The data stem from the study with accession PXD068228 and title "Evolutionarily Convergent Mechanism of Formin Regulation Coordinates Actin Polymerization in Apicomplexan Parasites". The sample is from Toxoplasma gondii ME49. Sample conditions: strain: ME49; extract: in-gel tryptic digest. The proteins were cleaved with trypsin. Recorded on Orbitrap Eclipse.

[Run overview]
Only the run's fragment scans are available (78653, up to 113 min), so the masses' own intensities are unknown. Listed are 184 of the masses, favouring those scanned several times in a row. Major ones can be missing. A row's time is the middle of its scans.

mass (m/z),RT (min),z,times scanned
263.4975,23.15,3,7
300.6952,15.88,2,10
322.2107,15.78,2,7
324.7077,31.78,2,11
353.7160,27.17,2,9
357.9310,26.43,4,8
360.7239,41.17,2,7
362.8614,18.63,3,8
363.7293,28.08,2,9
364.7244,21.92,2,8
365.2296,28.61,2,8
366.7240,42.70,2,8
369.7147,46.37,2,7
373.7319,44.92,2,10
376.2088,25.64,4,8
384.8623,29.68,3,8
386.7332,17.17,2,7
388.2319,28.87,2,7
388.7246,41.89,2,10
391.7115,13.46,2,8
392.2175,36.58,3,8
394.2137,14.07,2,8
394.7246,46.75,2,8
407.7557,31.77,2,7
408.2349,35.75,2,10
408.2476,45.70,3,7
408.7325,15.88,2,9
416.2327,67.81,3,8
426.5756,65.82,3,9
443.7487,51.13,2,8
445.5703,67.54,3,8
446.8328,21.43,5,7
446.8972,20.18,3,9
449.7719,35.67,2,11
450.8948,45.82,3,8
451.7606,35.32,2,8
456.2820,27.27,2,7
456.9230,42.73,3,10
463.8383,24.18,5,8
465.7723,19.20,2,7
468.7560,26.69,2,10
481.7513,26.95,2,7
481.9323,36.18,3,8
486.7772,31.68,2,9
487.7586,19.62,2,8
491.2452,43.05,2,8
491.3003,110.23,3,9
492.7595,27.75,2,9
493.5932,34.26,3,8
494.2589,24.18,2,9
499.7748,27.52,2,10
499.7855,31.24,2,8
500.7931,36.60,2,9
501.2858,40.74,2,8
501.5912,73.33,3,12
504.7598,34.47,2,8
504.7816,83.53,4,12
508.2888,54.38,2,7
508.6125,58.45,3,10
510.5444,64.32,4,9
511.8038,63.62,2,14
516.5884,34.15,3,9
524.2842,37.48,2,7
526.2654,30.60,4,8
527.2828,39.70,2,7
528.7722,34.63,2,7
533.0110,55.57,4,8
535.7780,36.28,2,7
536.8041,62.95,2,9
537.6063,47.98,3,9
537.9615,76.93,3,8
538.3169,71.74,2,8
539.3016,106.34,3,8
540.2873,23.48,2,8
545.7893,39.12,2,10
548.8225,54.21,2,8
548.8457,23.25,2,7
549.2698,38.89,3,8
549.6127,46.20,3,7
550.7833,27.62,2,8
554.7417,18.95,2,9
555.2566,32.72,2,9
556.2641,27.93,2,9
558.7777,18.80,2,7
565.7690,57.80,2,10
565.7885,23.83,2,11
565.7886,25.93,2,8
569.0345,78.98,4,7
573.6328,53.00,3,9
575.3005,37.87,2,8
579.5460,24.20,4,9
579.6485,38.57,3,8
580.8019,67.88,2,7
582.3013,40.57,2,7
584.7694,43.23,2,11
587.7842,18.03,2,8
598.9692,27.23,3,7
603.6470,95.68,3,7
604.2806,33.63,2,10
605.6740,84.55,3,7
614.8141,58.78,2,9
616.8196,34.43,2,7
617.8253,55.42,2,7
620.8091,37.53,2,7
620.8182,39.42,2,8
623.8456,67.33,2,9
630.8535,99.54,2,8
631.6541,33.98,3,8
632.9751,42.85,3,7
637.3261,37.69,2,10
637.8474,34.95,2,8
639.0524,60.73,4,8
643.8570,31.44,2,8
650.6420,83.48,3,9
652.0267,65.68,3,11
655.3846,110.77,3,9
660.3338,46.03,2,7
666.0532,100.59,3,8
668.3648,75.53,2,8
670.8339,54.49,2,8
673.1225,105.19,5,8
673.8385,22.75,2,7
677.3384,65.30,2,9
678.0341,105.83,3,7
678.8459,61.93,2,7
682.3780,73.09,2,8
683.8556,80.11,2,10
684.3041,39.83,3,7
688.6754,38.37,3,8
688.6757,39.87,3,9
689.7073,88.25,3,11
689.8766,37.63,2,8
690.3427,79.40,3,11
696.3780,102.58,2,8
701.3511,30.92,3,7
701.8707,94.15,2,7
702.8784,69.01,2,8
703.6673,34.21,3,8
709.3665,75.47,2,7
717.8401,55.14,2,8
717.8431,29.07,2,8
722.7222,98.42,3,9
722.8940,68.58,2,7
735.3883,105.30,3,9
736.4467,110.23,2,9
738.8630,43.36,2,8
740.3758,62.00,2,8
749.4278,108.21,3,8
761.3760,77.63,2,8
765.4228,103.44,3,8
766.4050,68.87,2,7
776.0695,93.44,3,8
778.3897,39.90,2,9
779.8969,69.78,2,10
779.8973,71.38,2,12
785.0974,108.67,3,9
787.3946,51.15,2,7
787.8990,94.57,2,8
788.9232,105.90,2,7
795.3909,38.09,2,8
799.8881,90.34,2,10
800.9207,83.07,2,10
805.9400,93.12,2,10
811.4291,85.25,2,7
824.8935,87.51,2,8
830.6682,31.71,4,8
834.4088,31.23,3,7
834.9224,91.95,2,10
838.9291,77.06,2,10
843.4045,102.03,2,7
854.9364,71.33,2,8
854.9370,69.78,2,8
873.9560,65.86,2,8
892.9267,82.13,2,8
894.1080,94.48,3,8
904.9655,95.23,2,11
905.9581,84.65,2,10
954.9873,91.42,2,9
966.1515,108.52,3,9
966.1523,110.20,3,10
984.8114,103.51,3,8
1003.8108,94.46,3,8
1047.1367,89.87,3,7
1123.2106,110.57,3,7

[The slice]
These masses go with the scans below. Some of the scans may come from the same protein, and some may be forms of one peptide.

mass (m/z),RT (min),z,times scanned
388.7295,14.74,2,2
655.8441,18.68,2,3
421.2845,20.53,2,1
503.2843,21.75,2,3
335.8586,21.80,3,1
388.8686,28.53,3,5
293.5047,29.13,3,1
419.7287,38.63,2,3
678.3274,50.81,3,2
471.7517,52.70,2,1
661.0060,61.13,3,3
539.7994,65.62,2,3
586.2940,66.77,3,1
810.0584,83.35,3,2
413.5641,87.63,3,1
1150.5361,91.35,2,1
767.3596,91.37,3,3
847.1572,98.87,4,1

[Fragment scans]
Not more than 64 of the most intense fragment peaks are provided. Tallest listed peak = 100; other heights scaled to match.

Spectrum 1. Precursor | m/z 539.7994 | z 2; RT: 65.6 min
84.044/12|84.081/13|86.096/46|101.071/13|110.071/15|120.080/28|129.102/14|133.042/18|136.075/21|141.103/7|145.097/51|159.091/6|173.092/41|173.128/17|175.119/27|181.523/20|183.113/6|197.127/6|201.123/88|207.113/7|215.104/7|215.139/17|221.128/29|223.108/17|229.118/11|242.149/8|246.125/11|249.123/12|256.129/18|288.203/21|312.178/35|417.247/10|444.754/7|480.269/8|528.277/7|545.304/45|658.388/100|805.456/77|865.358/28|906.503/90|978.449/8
Interpreted peaks:
y1 +R	175.119
y2 +L	288.203
y3 +E	417.247
y4 +Q	545.304
y5 +L	658.388
y6 +F	805.456
y7 +T	906.503
b2 +TA	173.092
y4-NH3	528.277
y7-H2O++	444.754
y8-H2O++	480.269
b3-H2O	256.129
a2	145.097
int. TF-CO	221.128
int. LQ	242.149
int. TF	249.123
immonium E-H2O	84.044
immonium L/I	86.096
immonium Q	101.071
immonium F	120.080
Possible peptides: {"TATFLQELR": "99%"}
From: WD domain, G-beta repeat-containing protein (TGME49_201700, S8F6C0)

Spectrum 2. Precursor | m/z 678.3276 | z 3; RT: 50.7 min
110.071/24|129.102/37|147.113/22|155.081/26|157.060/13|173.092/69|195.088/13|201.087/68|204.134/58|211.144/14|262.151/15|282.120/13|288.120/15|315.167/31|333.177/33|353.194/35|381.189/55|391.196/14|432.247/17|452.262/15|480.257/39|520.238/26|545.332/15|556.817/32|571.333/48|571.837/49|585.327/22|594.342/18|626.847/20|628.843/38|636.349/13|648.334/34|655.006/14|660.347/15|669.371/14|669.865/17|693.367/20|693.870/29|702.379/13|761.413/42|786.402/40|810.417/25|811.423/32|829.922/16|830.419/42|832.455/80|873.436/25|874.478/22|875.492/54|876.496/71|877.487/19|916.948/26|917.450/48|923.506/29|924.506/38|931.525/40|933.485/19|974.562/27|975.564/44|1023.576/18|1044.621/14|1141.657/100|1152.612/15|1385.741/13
Interpreted peaks:
y2 +SR	262.151
y3 +E	391.196
y4 +E	520.238
y5 +K	648.334
y6 +L	761.413
y7 +A	832.455
y8 +V	931.525
y9 +L	1044.621
y10 +P	1141.657
y10++	571.333
y12 +DE	1385.741
y12++	693.367
y14++ +GE	786.402
y15++ +S	829.922
y16++ +S	873.436
y17++ +S	916.948
b2 +AE	201.087
b3 +S	288.120
y11-H2O++	626.847
a2	173.092
y10++ 13C	571.837
y12++ 13C	693.870
y17++ 13C	917.450
Possible peptides: {"AESSSGEDEPLVALKEESR": "99%"}
From: DNA topoisomerase I (TGME49_234360, S8F040)

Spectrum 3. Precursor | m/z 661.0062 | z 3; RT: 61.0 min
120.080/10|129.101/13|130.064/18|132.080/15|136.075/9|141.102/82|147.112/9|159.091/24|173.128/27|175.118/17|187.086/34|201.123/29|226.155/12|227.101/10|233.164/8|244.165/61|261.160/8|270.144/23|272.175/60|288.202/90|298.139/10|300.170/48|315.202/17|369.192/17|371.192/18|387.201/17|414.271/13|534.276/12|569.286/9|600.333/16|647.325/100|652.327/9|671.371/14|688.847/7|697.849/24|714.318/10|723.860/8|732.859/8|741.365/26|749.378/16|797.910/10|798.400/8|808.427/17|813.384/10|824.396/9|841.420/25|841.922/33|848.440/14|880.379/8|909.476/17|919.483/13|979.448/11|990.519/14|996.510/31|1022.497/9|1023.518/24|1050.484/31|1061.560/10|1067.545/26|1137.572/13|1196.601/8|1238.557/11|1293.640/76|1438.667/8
Interpreted peaks:
y1 +K	147.112
y2 +P	244.165
y3 +A	315.202
y4 +V	414.271
y6 +GE	600.333
y7 +A	671.371
y8 +H	808.427
y9 +T	909.476
y10 +S	996.510
y11 +A	1067.545
y11++	534.276
y13 +PE	1293.640
y13++	647.325
y14++ +T	697.849
y15++ +S	741.365
y16++ +L	797.910
y17++ +S	841.420
b2 +LW	300.170
b3 +S	387.201
y1-H2O	129.101
y2-H2O	226.155
y14-H2O++	688.847
b3-H2O	369.192
a2	272.175
int. SL-CO	173.128
int. SL	201.123
int. PE	227.101
int. PEA	298.139
immonium W	159.091
y17++ 13C	841.922
Possible peptides: {"LWSLSTPEASTHAGEVAPK": "99%"}
From: WD domain, G-beta repeat-containing protein (TGME49_201700, S8F6C0)

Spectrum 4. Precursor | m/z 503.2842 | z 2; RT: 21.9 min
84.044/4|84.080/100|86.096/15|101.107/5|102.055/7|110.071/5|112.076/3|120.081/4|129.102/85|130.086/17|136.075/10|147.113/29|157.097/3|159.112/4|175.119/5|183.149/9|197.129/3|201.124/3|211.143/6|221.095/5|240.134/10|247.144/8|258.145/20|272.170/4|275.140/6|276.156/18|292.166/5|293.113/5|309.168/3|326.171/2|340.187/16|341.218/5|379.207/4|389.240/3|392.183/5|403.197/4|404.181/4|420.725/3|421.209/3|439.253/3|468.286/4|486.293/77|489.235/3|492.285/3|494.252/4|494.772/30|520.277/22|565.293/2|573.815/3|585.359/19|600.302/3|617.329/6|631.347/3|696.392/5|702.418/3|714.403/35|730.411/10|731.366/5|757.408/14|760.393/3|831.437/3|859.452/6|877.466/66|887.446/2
Interpreted peaks:
y1 +K	147.113
y2 +E	276.156
y3 +I	389.240
y4 +P	486.293
y5 +V	585.359
y6 +E	714.403
y7 +Y	877.466
b2 +KY	292.166
b3 +E	421.209
b4 +V	520.277
b5 +P	617.329
b5++	309.168
b6 +I	730.411
b7 +E	859.452
y1-H2O	129.102
y1-NH3	130.086
y2-H2O	258.145
y4-H2O	468.286
y6-H2O	696.392
b2-NH3	275.140
b3-H2O	403.197
b3-NH3	404.181
b5-NH3	600.302
a1	101.107
a4	492.285
a6	702.418
parent-NH3++	494.772
int. PI-CO	183.149
int. VP	197.129
int. PI	211.143
int. YE	293.113
int. EVP	326.171
int. PIE	340.187
int. YEV	392.183
int. EVPI	439.253
int. YEVP	489.235
immonium E-H2O	84.044
immonium K-NH3	84.080
immonium L/I	86.096
immonium E	102.055
immonium Y	136.075
Possible peptides: {"KYEVPIEK": "99%"}
From: DNA topoisomerase I (TGME49_234360, S8F040)

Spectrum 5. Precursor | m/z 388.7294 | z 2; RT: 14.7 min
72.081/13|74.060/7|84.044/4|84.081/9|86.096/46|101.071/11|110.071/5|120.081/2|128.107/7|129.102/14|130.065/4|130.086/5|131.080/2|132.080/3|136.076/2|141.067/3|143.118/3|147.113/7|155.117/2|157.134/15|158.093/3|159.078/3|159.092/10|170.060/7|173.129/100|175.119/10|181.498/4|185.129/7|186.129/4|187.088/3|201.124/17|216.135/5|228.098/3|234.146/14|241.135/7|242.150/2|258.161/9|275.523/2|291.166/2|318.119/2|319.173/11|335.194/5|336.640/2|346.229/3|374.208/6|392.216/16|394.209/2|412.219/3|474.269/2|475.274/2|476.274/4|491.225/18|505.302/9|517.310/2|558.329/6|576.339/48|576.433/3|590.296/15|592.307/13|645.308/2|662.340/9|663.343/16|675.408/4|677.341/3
Interpreted peaks:
y1 +K	147.113
y2 +S	234.146
y3 +T	335.194
y4 +G	392.216
y5 +L	505.302
y6 +A	576.339
y7 +V	675.408
b2 +TV	201.124
y1-H2O	129.102
y1-NH3	130.086
y2-H2O	216.135
y4-H2O	374.208
y6-H2O	558.329
a1	74.060
a2	173.129
int. GT-H2O	141.067
int. AL-CO	157.134
int. GT	159.078
int. AL	185.129
int. ALG	242.150
immonium V	72.081
immonium K-NH3	84.081
immonium L/I	86.096
Possible peptides: {"TVALGTSK": "99%"}
From: DNA topoisomerase I (TGME49_234360, S8F040)

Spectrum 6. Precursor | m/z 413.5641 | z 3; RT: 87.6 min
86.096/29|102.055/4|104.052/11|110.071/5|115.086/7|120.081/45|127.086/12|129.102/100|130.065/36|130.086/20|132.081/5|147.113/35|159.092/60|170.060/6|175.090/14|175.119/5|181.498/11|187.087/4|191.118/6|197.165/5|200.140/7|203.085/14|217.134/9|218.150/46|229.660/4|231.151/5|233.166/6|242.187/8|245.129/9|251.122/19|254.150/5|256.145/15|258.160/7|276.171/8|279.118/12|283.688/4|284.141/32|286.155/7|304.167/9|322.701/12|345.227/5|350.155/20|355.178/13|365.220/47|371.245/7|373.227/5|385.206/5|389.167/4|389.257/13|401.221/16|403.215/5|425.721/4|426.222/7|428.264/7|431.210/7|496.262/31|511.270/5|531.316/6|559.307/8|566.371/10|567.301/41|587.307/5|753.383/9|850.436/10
Interpreted peaks:
y1 +K	147.113
y2 +A	218.150
y3 +F	365.220
y4 +M	496.262
y5 +A	567.301
y6 +W	753.383
y7 +P	850.436
y7++	425.721
b2 +LK	242.187
b3 +F	389.257
b8++	511.270
y1-H2O	129.102
y1-NH3	130.086
y2-H2O	200.140
b3-H2O	371.245
int. AM-CO	175.090
int. AM	203.085
int. FP-CO	217.134
int. FP	245.129
int. MF-CO	251.122
int. PW-CO	256.145
int. KF	276.171
int. MF	279.118
int. PW	284.141
int. AMF	350.155
int. PWA	355.178
int. KFP	373.227
int. WAM	389.167
int. FPW	431.210
int. KFPW	559.307
immonium L/I	86.096
immonium M	104.052
immonium F	120.081
immonium W	159.092
Possible peptides: {"LKFPWAMFAK": "99%"}
From: DNA topoisomerase I (TGME49_234360, S8F040)

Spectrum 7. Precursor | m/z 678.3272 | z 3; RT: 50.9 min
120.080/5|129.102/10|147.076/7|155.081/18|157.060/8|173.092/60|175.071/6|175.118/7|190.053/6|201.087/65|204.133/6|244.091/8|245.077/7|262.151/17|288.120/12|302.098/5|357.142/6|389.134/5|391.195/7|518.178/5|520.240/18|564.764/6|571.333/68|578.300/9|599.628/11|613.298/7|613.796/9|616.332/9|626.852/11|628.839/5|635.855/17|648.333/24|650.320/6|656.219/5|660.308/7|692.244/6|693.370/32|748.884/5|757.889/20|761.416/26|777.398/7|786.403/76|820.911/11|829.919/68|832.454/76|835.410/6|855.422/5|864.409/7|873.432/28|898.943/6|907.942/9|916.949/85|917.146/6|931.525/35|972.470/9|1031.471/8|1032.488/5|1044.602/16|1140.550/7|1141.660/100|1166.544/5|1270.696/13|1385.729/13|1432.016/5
The same precursor as scan 2 and at about the same time. Shared peaks include that scan's y10, y10++, y12, y12++, y14++, y15++, y16++ and y17++.
Interpreted peaks:
y1 +R	175.118
y2 +S	262.151
y3 +E	391.195
y4 +E	520.240
y5 +K	648.333
y6 +L	761.416
y7 +A	832.454
y8 +V	931.525
y9 +L	1044.602
y10 +P	1141.660
y10++	571.333
y11 +E	1270.696
y11++	635.855
y12 +D	1385.729
y12++	693.370
y13++ +E	757.889
y14++ +G	786.403
y15++ +S	829.919
y16++ +S	873.432
y17++ +S	916.949
b2 +AE	201.087
b3 +S	288.120
y11-H2O++	626.852
y13-H2O++	748.884
y14-H2O++	777.398
y15-H2O++	820.911
y17-H2O++	907.942
y18-H2O++	972.470
b4-H2O	357.142
a2	173.092
int. SS-CO	147.076
int. SS-H2O	157.060
int. SS	175.071
int. ED	245.077
int. GED	302.098
int. SGED	389.134
Possible peptides: {"AESSSGEDEPLVALKEESR": "99%"}
From: DNA topoisomerase I (TGME49_234360, S8F040)

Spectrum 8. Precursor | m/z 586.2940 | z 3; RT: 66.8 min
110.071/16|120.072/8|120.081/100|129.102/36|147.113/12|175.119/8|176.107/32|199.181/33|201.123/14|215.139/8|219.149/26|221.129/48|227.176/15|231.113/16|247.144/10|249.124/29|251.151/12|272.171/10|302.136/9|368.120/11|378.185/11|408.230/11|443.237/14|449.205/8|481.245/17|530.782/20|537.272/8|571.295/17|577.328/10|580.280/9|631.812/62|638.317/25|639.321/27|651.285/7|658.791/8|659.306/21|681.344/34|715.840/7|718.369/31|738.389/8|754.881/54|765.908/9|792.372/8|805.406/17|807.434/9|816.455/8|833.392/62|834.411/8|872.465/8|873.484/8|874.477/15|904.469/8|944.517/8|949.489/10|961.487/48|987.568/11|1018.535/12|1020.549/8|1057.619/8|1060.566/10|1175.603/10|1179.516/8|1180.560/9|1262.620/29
Interpreted peaks:
y1 +R	175.119
y2 +P	272.171
y4 +GN	443.237
y5 +Q	571.295
y6 +F	718.369
y7 +D	833.392
y8 +K	961.487
y8++	481.245
y9 +V	1060.566
y9++	530.782
y11 +SD	1262.620
y11++	631.812
y12++ +V	681.344
y13++ +F	754.881
y14++ +T	805.406
y14+++	537.272
b2 +FT	249.124
b2-H2O	231.113
b3-H2O	378.185
a2	221.129
int. FV-CO	219.149
int. FV	247.144
int. VSD	302.136
int. FVSD	449.205
immonium F	120.081
Possible peptides: {"FTFVSDVKDFQGNPR": "99%"}
From: DNA topoisomerase I (TGME49_234360, S8F040)

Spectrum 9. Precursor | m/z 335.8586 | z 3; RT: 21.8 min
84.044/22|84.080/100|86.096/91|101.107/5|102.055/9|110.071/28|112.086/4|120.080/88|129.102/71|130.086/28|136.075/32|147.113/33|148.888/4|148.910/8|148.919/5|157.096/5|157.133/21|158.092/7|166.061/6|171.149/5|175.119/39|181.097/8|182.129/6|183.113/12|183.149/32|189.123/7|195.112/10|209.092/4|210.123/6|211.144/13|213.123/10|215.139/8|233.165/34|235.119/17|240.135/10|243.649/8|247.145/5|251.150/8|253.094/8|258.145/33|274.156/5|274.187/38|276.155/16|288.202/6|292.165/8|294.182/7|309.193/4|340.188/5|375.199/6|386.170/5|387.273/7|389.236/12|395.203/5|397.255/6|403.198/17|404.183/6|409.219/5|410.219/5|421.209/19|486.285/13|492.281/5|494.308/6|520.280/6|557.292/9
Same neutral mass as scan 4, at another charge and at about the same time. Shared peaks include scan 4's b2, b3, b4, y1, y2, y3 and y4.
Interpreted peaks:
y1 +K	147.113
y2 +E	276.155
y3 +I	389.236
y4 +P	486.285
y4++	243.649
b2 +KY	292.165
b3 +E	421.209
b4 +V	520.280
y1-H2O	129.102
y1-NH3	130.086
y2-H2O	258.145
b2-H2O	274.156
b3-H2O	403.198
b3-NH3	404.183
a1	101.107
a4	492.281
int. PIE	340.188
immonium E-H2O	84.044
immonium K-NH3	84.080
immonium L/I	86.096
immonium E	102.055
immonium Y	136.075
Possible peptides: {"KYEVPIEK": "99%"}
From: DNA topoisomerase I (TGME49_234360, S8F040)

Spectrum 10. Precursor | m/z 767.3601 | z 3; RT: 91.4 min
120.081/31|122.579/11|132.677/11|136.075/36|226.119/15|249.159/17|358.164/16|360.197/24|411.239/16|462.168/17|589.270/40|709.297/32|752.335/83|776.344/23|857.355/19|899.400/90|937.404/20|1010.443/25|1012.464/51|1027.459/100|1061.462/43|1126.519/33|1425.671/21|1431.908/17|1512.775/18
Interpreted peaks:
y3 +ANR	360.197
y5 +ND	589.270
y6 +Y	752.335
y7 +F	899.400
y8 +Q	1027.459
y9 +V	1126.519
y12 +GEL	1425.671
b10	1061.462
y8-NH3	1010.443
int. SC(+57.02)DV	462.168
immonium F	120.081
immonium Y	136.075
Possible peptides: {"ISC(+57.02)DVSNVGELVQFYNDANR": "90%"}
From: DNA topoisomerase I (TGME49_234360, S8F040)

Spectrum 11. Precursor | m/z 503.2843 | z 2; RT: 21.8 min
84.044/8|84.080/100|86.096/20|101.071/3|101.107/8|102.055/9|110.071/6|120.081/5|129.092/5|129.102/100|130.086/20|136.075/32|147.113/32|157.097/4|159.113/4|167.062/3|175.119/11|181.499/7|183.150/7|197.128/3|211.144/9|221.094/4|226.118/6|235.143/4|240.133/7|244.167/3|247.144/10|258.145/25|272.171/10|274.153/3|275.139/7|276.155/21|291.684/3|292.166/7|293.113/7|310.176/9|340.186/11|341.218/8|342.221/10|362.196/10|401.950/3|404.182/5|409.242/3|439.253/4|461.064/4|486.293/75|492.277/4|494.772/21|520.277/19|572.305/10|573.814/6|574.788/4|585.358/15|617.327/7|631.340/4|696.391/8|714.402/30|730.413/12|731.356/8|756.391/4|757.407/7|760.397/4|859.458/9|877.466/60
The same neutral mass as scan 9, in a different charge state and at about the same time. Shared peaks include scan 9's b2, b4, y1, y2 and y4.
Interpreted peaks:
y1 +K	147.113
y2 +E	276.155
y4 +PI	486.293
y5 +V	585.358
y6 +E	714.402
y7 +Y	877.466
b2 +KY	292.166
b4 +EV	520.277
b5 +P	617.327
b6 +I	730.413
b7 +E	859.458
y1-H2O	129.102
y1-NH3	130.086
y2-H2O	258.145
y6-H2O	696.391
b2-H2O	274.153
b2-NH3	275.139
b3-NH3	404.182
a1	101.107
parent-NH3++	494.772
int. PI-CO	183.150
int. VP	197.128
int. PI	211.144
int. YE	293.113
int. PIE	340.186
int. EVPI	439.253
immonium E-H2O	84.044
immonium K-NH3	84.080
immonium L/I	86.096
immonium E	102.055
immonium Y	136.075
Possible peptides: {"KYEVPIEK": "99%"}
From: DNA topoisomerase I (TGME49_234360, S8F040)

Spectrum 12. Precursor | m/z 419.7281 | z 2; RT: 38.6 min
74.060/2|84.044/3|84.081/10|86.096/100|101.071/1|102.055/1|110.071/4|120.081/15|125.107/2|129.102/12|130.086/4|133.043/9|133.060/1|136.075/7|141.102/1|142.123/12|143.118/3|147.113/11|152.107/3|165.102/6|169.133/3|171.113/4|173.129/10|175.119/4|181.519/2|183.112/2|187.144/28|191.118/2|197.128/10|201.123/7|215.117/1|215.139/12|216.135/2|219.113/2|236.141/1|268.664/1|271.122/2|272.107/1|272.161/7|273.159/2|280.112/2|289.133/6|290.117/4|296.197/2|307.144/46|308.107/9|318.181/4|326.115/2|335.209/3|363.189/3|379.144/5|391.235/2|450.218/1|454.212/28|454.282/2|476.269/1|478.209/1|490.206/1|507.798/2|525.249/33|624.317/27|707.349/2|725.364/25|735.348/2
Interpreted peaks:
y1 +K	147.113
y2 +C(+57.02)	307.144
y3 +F	454.212
y4 +A	525.249
y5 +V	624.317
y6 +T	725.364
y6++	363.189
b2 +IT	215.139
y1-H2O	129.102
y1-NH3	130.086
y2-H2O	289.133
y2-NH3	290.117
y6-H2O	707.349
b2-H2O	197.128
b3-H2O	296.197
a2	187.144
int. VA-CO	143.118
int. VA	171.113
int. TV-CO	173.129
int. TV-H2O	183.112
int. AF-CO	191.118
int. TV	201.123
int. AF	219.113
int. TVA	272.161
int. FC(+57.02)-CO	280.112
int. FC(+57.02)	308.107
int. VAF	318.181
int. AFC(+57.02)	379.144
int. VAFC(+57.02)	478.209
immonium T	74.060
immonium K-NH3	84.081
immonium L/I	86.096
immonium F	120.081
immonium C(cam)	133.043
Possible peptides: {"ITVAFC(+57.02)K": "99%"}
From: DNA topoisomerase I (TGME49_234360, S8F040)

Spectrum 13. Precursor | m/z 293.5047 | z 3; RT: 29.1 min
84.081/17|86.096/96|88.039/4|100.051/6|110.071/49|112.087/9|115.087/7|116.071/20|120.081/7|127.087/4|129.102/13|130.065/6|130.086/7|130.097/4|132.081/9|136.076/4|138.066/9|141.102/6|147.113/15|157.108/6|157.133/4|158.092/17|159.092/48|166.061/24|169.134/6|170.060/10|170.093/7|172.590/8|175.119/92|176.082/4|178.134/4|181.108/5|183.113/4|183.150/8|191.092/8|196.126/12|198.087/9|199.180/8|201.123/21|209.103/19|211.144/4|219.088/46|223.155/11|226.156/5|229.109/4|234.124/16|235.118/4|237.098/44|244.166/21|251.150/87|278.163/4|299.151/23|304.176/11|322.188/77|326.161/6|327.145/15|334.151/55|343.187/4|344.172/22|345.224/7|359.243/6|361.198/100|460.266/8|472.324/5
Interpreted peaks:
y1 +R	175.119
y2 +W	361.198
y3 +V	460.266
b2 +LH	251.150
b3 +A	322.188
y1-H2O	157.108
y1-NH3	158.092
y2-H2O	343.187
y2-NH3	344.172
y2-NH3++	172.590
b3-H2O	304.176
a2	223.155
int. HA-CO	181.108
int. HA	209.103
immonium L/I	86.096
immonium H	110.071
immonium R-NH3	112.087
immonium W	159.092
Possible peptides: {"LHAPVWR": "95%"}
From: WD domain, G-beta repeat-containing protein (TGME49_201700, S8F6C0)

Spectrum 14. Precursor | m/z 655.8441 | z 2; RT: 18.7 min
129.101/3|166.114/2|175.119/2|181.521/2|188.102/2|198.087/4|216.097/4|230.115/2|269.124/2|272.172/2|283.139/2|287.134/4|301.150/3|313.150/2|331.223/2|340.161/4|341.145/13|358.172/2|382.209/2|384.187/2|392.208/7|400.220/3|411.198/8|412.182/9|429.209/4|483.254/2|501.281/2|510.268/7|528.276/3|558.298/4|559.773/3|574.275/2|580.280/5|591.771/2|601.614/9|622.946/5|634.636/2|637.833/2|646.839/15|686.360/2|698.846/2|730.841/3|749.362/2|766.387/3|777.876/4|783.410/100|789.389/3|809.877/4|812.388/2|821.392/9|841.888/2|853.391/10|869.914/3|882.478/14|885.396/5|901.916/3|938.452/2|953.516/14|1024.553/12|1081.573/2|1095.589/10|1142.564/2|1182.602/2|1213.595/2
Interpreted peaks:
y1 +R	175.119
y4 +PQT	501.281
y5 +G	558.298
y6 +Q	686.360
y7 +P	783.410
y7++	392.208
y8 +V	882.478
y9 +A	953.516
y10 +A	1024.553
y11 +A	1095.589
b2 +QS	216.097
b3 +A	287.134
b4 +A	358.172
b5 +A	429.209
b6 +V	528.276
y7-NH3	766.387
b2-H2O	198.087
b3-H2O	269.124
b4-H2O	340.161
b4-NH3	341.145
b5-H2O	411.198
b5-NH3	412.182
b6-H2O	510.268
a2	188.102
parent-H2O++	646.839
int. QT	230.115
int. PQG	283.139
int. SAAA	301.150
int. VPQG	382.209
int. GPQT	384.187
Possible peptides: {"QSAAAVPQGPQTR": "99%"}
From: WD domain, G-beta repeat-containing protein (TGME49_201700, S8F6C0)

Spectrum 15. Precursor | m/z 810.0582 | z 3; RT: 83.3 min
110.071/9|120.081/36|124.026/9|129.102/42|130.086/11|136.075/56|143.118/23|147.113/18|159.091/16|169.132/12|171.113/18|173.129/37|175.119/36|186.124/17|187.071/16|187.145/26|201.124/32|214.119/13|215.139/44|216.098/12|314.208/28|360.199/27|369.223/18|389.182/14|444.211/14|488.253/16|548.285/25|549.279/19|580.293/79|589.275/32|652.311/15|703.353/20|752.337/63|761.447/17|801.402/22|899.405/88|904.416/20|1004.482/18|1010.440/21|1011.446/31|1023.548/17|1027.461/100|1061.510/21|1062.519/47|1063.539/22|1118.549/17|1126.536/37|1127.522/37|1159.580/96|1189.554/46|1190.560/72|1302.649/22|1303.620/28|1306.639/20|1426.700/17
Against scan 10, the neutral mass is about 128.09 Da heavier. Recurring here: scan 10's y3, y5, y6, y7, y8 and y9. Moved by the same mass: scan 10's b10 to 1189.554 (b11 here).
Interpreted peaks:
y1 +R	175.119
y3 +AN	360.199
y5 +ND	589.275
y6 +Y	752.337
y7 +F	899.405
y8 +Q	1027.461
y9 +V	1126.536
b6	703.353
b8 +SN	904.416
b11 +VGE	1189.554
b12 +L	1302.649
b20++	1127.522
y8-NH3	1010.440
b19-H2O++	1061.510
immonium F	120.081
immonium Y	136.075
Possible peptides: {"KISC(+57.02)DVSNVGELVQFYNDANR": "99%"}
From: DNA topoisomerase I (TGME49_234360, S8F040)

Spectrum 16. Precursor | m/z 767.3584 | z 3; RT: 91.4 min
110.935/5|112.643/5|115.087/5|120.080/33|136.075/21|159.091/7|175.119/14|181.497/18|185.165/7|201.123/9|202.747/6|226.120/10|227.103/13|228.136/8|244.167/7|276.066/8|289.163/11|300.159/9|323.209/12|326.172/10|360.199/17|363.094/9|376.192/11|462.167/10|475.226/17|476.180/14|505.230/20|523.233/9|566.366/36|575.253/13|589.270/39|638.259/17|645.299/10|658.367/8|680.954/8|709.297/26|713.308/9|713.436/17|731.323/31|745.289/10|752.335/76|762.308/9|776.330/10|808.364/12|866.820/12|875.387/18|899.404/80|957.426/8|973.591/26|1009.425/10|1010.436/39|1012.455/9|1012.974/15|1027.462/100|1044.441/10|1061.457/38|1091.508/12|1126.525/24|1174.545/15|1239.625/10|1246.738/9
Same precursor as scan 10 and at about the same time. The peaks in common include that scan's b10, y3, y5, y6, y7, y8 and y9.
Interpreted peaks:
y1 +R	175.119
y2 +N	289.163
y3 +A	360.199
y4 +D	475.226
y5 +N	589.270
y6 +Y	752.335
y7 +F	899.404
y8 +Q	1027.462
y9 +V	1126.525
y10 +L	1239.625
b2 +IS	201.123
b4 +C(+57.02)D	476.180
b5 +V	575.253
b7 +SN	776.330
b8 +V	875.387
b10 +GE	1061.457
b11 +L	1174.545
y8-NH3	1010.436
y8-H2O++	505.230
b10-NH3	1044.441
int. VQ	228.136
int. C(+57.02)D	276.066
int. GEL	300.159
int. SC(+57.02)DV	462.167
immonium F	120.080
immonium Y	136.075
Possible peptides: {"ISC(+57.02)DVSNVGELVQFYNDANR": "99%"}
From: DNA topoisomerase I (TGME49_234360, S8F040)

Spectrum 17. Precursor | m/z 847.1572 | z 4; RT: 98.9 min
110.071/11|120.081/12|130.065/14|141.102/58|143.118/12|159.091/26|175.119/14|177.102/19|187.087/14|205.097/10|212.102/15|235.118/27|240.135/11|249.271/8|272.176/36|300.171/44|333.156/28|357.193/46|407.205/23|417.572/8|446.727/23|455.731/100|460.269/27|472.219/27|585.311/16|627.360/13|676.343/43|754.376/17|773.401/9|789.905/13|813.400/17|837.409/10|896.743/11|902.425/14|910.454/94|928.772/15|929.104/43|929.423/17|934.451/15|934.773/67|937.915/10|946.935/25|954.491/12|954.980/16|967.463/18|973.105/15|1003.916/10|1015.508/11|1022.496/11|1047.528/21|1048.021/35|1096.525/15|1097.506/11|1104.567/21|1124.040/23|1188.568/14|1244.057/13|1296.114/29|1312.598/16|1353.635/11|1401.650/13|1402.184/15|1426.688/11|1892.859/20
Interpreted peaks:
y1 +R	175.119
y3 +WV	460.269
y5 +TD	676.343
y6 +H	813.400
y6++	407.205
y7 +P	910.454
y7++	455.731
y9 +AD	1096.525
y11 +TD	1312.598
y23+++	934.451
b2 +IW	300.171
b3 +G	357.193
b5 +LD	585.311
y7-H2O++	446.727
a2	272.176
int. PN	212.102
int. PH	235.118
int. WGLD	472.219
immonium H	110.071
immonium W	159.091
Possible peptides: {"IWGLDPNSQEWQQLHQLTDADPHTDWVR": "90%"}
From: WD domain, G-beta repeat-containing protein (TGME49_201700, S8F6C0)

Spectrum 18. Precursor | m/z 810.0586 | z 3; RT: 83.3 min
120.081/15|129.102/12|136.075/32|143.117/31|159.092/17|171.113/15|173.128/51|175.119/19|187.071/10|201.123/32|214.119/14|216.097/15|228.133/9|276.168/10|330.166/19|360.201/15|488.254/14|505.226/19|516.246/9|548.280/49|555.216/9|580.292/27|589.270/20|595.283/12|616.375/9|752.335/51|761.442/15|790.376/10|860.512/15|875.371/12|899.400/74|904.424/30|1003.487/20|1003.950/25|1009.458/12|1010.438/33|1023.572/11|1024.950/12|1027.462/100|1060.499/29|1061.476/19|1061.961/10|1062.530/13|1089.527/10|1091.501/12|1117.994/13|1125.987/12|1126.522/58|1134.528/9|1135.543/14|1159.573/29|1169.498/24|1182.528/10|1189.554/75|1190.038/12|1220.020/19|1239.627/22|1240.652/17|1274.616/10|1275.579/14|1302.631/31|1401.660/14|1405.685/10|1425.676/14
The same precursor as scan 15 and at about the same time. Recurring here: that scan's b12, y1, y3, y5, y6, y7, y8 and y9.
Interpreted peaks:
y1 +R	175.119
y3 +AN	360.201
y5 +ND	589.270
y6 +Y	752.335
y7 +F	899.400
y8 +Q	1027.462
y9 +V	1126.522
y10 +L	1239.627
y12 +GE	1425.676
b7	790.376
b8 +N	904.424
b9 +V	1003.487
b10 +G	1060.499
b11 +E	1189.554
b11++	595.283
b12 +L	1302.631
y8-H2O	1009.458
y8-NH3	1010.438
y8-H2O++	505.226
int. IS-CO	173.128
int. GE	187.071
int. IS	201.123
int. NV	214.119
int. VQ	228.133
immonium F	120.081
immonium Y	136.075
Possible peptides: {"KISC(+57.02)DVSNVGELVQFYNDANR": "99%"}
From: DNA topoisomerase I (TGME49_234360, S8F040)

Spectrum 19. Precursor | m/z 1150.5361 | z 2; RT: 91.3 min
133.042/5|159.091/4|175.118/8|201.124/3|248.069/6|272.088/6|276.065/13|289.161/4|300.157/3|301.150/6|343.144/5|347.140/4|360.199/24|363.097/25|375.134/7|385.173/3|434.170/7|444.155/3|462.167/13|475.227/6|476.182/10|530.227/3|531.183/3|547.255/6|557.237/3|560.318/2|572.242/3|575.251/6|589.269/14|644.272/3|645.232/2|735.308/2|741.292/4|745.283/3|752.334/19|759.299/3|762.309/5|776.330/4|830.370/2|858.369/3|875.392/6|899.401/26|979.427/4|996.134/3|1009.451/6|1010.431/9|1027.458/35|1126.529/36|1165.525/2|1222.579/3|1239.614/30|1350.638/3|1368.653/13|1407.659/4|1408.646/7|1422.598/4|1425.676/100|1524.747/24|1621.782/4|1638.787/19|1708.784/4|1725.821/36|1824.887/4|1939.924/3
Same neutral mass as scan 10, in a different charge state and at about the same time. The peaks in common include scan 10's y3, y5, y6, y7, y8, y9 and y12.
Interpreted peaks:
y1 +R	175.118
y2 +N	289.161
y3 +A	360.199
y4 +D	475.227
y5 +N	589.269
y6 +Y	752.334
y7 +F	899.401
y8 +Q	1027.458
y9 +V	1126.529
y10 +L	1239.614
y11 +E	1368.653
y12 +G	1425.676
y13 +V	1524.747
y14 +N	1638.787
y15 +S	1725.821
y16 +V	1824.887
y17 +D	1939.924
b2 +IS	201.124
b4 +C(+57.02)D	476.182
b5 +V	575.251
b7 +SN	776.330
b8 +V	875.392
y5-NH3	572.242
y6-NH3	735.308
y8-H2O	1009.451
y8-NH3	1010.431
y10-NH3	1222.579
y11-H2O	1350.638
y12-H2O	1407.659
y12-NH3	1408.646
y15-NH3	1708.784
b3-H2O	343.144
b5-H2O	557.237
b6-H2O	644.272
b7-NH3	759.299
b8-NH3	858.369
a5	547.255
int. SC(+57.02)	248.069
int. C(+57.02)D	276.065
int. GEL	300.157
int. VSN	301.150
int. SC(+57.02)D	363.097
int. C(+57.02)DV	375.134
int. SC(+57.02)DV	462.167
immonium C(cam)	133.042
Possible peptides: {"ISC(+57.02)DVSNVGELVQFYNDANR": "99%"}
From: DNA topoisomerase I (TGME49_234360, S8F040)

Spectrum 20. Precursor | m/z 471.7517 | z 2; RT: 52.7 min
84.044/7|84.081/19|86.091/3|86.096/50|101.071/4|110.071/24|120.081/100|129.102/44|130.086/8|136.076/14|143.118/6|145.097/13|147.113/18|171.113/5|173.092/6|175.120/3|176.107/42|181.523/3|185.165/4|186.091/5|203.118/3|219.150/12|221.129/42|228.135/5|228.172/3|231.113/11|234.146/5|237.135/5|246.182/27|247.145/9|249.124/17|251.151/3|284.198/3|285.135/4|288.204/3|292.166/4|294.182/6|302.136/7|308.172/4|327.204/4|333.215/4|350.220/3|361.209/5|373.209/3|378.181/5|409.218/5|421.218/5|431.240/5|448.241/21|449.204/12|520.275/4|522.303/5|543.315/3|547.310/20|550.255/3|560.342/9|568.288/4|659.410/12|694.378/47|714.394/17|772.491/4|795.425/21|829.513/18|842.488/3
Relative to scan 8, the neutral mass is about 814.37 Da lighter. The peaks in common include that scan's b2. Moved by the same mass: that scan's y8 to 147.113 (y1 here), y11 to 448.241 (y4 here).
Interpreted peaks:
y1 +K	147.113
y2 +V	246.182
y3 +D	361.209
y4 +S	448.241
y5 +V	547.310
y6 +F	694.378
y7 +T	795.425
b2 +FT	249.124
y1-H2O	129.102
y1-NH3	130.086
y2-H2O	228.172
b2-H2O	231.113
b3-H2O	378.181
a2	221.129
int. FV-CO	219.150
int. FV	247.145
int. VSD	302.136
int. FVSD	449.204
immonium K-NH3	84.081
immonium F	120.081
Possible peptides: {"FTFVSDVK": "99%"}
From: DNA topoisomerase I (TGME49_234360, S8F040)
Likely co-fragmented peptide: TAVHLLATAYKPSVHFK/4 at m/z 471.52, with b2 173.092, y2 294.182, b4 409.218, y3 431.240, b5 522.303, y6 714.394, y7 842.488

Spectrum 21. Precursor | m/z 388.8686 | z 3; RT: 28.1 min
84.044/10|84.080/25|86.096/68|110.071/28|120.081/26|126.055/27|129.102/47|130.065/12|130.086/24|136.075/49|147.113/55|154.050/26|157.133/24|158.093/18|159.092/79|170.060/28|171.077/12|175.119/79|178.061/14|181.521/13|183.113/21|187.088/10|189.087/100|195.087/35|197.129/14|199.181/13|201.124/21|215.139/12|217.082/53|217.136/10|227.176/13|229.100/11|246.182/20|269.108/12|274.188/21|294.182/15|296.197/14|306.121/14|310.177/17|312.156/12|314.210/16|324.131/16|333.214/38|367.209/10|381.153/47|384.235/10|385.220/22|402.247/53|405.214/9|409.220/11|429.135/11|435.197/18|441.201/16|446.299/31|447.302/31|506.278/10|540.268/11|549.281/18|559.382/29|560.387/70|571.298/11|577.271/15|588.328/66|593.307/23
Interpreted peaks:
y1 +R	175.119
y2 +V	274.188
y3 +Q	402.247
y4 +W	588.328
b2 +GH	195.087
b3 +E	324.131
b4 +G	381.153
b6 +PV	577.271
y1-NH3	158.093
y3-H2O	384.235
y3-NH3	385.220
y4-NH3	571.298
b3-H2O	306.121
a6	549.281
immonium E-H2O	84.044
immonium H	110.071
immonium W	159.092
Possible peptides: {"GHEGPVWQVR": "99%"}
From: WD domain, G-beta repeat-containing protein (TGME49_201700, S8F6C0)

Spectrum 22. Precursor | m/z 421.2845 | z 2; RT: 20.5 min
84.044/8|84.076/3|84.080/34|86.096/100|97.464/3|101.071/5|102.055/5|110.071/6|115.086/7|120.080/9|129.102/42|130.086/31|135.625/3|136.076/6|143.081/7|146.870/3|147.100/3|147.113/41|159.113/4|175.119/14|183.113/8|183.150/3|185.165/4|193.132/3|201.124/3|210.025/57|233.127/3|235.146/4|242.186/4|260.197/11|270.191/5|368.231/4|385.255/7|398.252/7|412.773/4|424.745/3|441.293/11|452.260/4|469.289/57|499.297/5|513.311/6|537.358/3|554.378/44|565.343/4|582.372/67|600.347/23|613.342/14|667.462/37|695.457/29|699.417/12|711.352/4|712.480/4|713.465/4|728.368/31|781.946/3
Interpreted peaks:
y1 +K	147.113
y2 +L	260.197
b2 +RL	270.191
b3 +Q	398.252
b4 +A	469.289
b4++	235.146
b5 +L	582.372
b6 +L	695.457
y1-H2O	129.102
y1-NH3	130.086
y2-H2O	242.186
b4-NH3	452.260
b5-NH3	565.343
a4	441.293
a5	554.378
a6	667.462
parent-NH3++	412.773
immonium Q-NH3	84.044
immonium K-NH3	84.080
immonium L/I	86.096
immonium Q	101.071
Possible peptides: {"RLQALLK": "95%"}
From: DNA topoisomerase I (TGME49_234360, S8F040)

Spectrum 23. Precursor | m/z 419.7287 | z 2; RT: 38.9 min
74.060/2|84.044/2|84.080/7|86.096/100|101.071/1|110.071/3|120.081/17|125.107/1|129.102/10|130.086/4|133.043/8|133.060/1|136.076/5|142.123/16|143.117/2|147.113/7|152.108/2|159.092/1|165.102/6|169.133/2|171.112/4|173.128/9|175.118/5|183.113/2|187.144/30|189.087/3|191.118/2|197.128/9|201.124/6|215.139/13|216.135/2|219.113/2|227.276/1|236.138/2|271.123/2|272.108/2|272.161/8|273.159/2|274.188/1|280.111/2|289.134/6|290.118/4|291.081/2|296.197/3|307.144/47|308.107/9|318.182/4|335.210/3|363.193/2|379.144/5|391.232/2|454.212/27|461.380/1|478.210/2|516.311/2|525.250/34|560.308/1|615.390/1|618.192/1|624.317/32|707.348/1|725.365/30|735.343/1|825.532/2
The same precursor as scan 12 and at about the same time. Shared peaks include scan 12's b2, y1, y2, y3, y4, y5 and y6.
Interpreted peaks:
y1 +K	147.113
y2 +C(+57.02)	307.144
y3 +F	454.212
y4 +A	525.250
y5 +V	624.317
y6 +T	725.365
b2 +IT	215.139
y1-H2O	129.102
y1-NH3	130.086
y2-H2O	289.134
y2-NH3	290.118
y6-H2O	707.348
b2-H2O	197.128
b3-H2O	296.197
a2	187.144
int. VA-CO	143.117
int. VA	171.112
int. TV-CO	173.128
int. TV-H2O	183.113
int. AF-CO	191.118
int. TV	201.124
int. AF	219.113
int. TVA	272.161
int. FC(+57.02)-CO	280.111
int. FC(+57.02)	308.107
int. VAF	318.182
int. AFC(+57.02)	379.144
int. VAFC(+57.02)	478.210
immonium T	74.060
immonium K-NH3	84.080
immonium L/I	86.096
immonium F	120.081
immonium C(cam)	133.043
Possible peptides: {"ITVAFC(+57.02)K": "99%"}
From: DNA topoisomerase I (TGME49_234360, S8F040)

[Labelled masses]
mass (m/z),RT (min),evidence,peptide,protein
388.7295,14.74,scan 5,TVALGTSK,DNA topoisomerase I (S8F040)
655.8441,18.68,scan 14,QSAAAVPQGPQTR,"WD domain, G-beta repeat-containing protein (S8F6C0)"
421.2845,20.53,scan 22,RLQALLK,DNA topoisomerase I (S8F040)
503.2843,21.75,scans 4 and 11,KYEVPIEK,DNA topoisomerase I (S8F040)
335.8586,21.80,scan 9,KYEVPIEK,DNA topoisomerase I (S8F040)
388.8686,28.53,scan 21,GHEGPVWQVR,"WD domain, G-beta repeat-containing protein (S8F6C0)"
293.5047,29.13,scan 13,LHAPVWR,"WD domain, G-beta repeat-containing protein (S8F6C0)"
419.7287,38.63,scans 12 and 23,ITVAFC(+57.02)K,DNA topoisomerase I (S8F040)
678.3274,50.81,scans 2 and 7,AESSSGEDEPLVALKEESR,DNA topoisomerase I (S8F040)
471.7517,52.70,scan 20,FTFVSDVK,DNA topoisomerase I (S8F040)
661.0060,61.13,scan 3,LWSLSTPEASTHAGEVAPK,"WD domain, G-beta repeat-containing protein (S8F6C0)"
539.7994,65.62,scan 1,TATFLQELR,"WD domain, G-beta repeat-containing protein (S8F6C0)"
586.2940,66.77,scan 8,FTFVSDVKDFQGNPR,DNA topoisomerase I (S8F040)
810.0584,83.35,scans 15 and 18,KISC(+57.02)DVSNVGELVQFYNDANR,DNA topoisomerase I (S8F040)
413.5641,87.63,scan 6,LKFPWAMFAK,DNA topoisomerase I (S8F040)
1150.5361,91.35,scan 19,ISC(+57.02)DVSNVGELVQFYNDANR,DNA topoisomerase I (S8F040)
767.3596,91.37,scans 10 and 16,ISC(+57.02)DVSNVGELVQFYNDANR,DNA topoisomerase I (S8F040)
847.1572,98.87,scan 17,IWGLDPNSQEWQQLHQLTDADPHTDWVR,"WD domain, G-beta repeat-containing protein (S8F6C0)"

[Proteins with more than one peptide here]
- Scans 1, 3, 13, 14, 17 and 21: 6 peptides of WD domain, G-beta repeat-containing protein (TGME49_201700, S8F6C0). These scans cover residues 41-78, 102-114, 223-250 and 308-314 of its 654 residues.
- Scans 2, 4, 5, 6, 7, 8, 9, 10, 11, 12, 15, 16, 18, 19, 20, 22 and 23: 10 peptides of DNA topoisomerase I (TGME49_234360, S8F040). These scans cover residues 675-693, 711-731, 786-800, 816-822, 839-846, 854-868 and 876-885 of its 890 residues.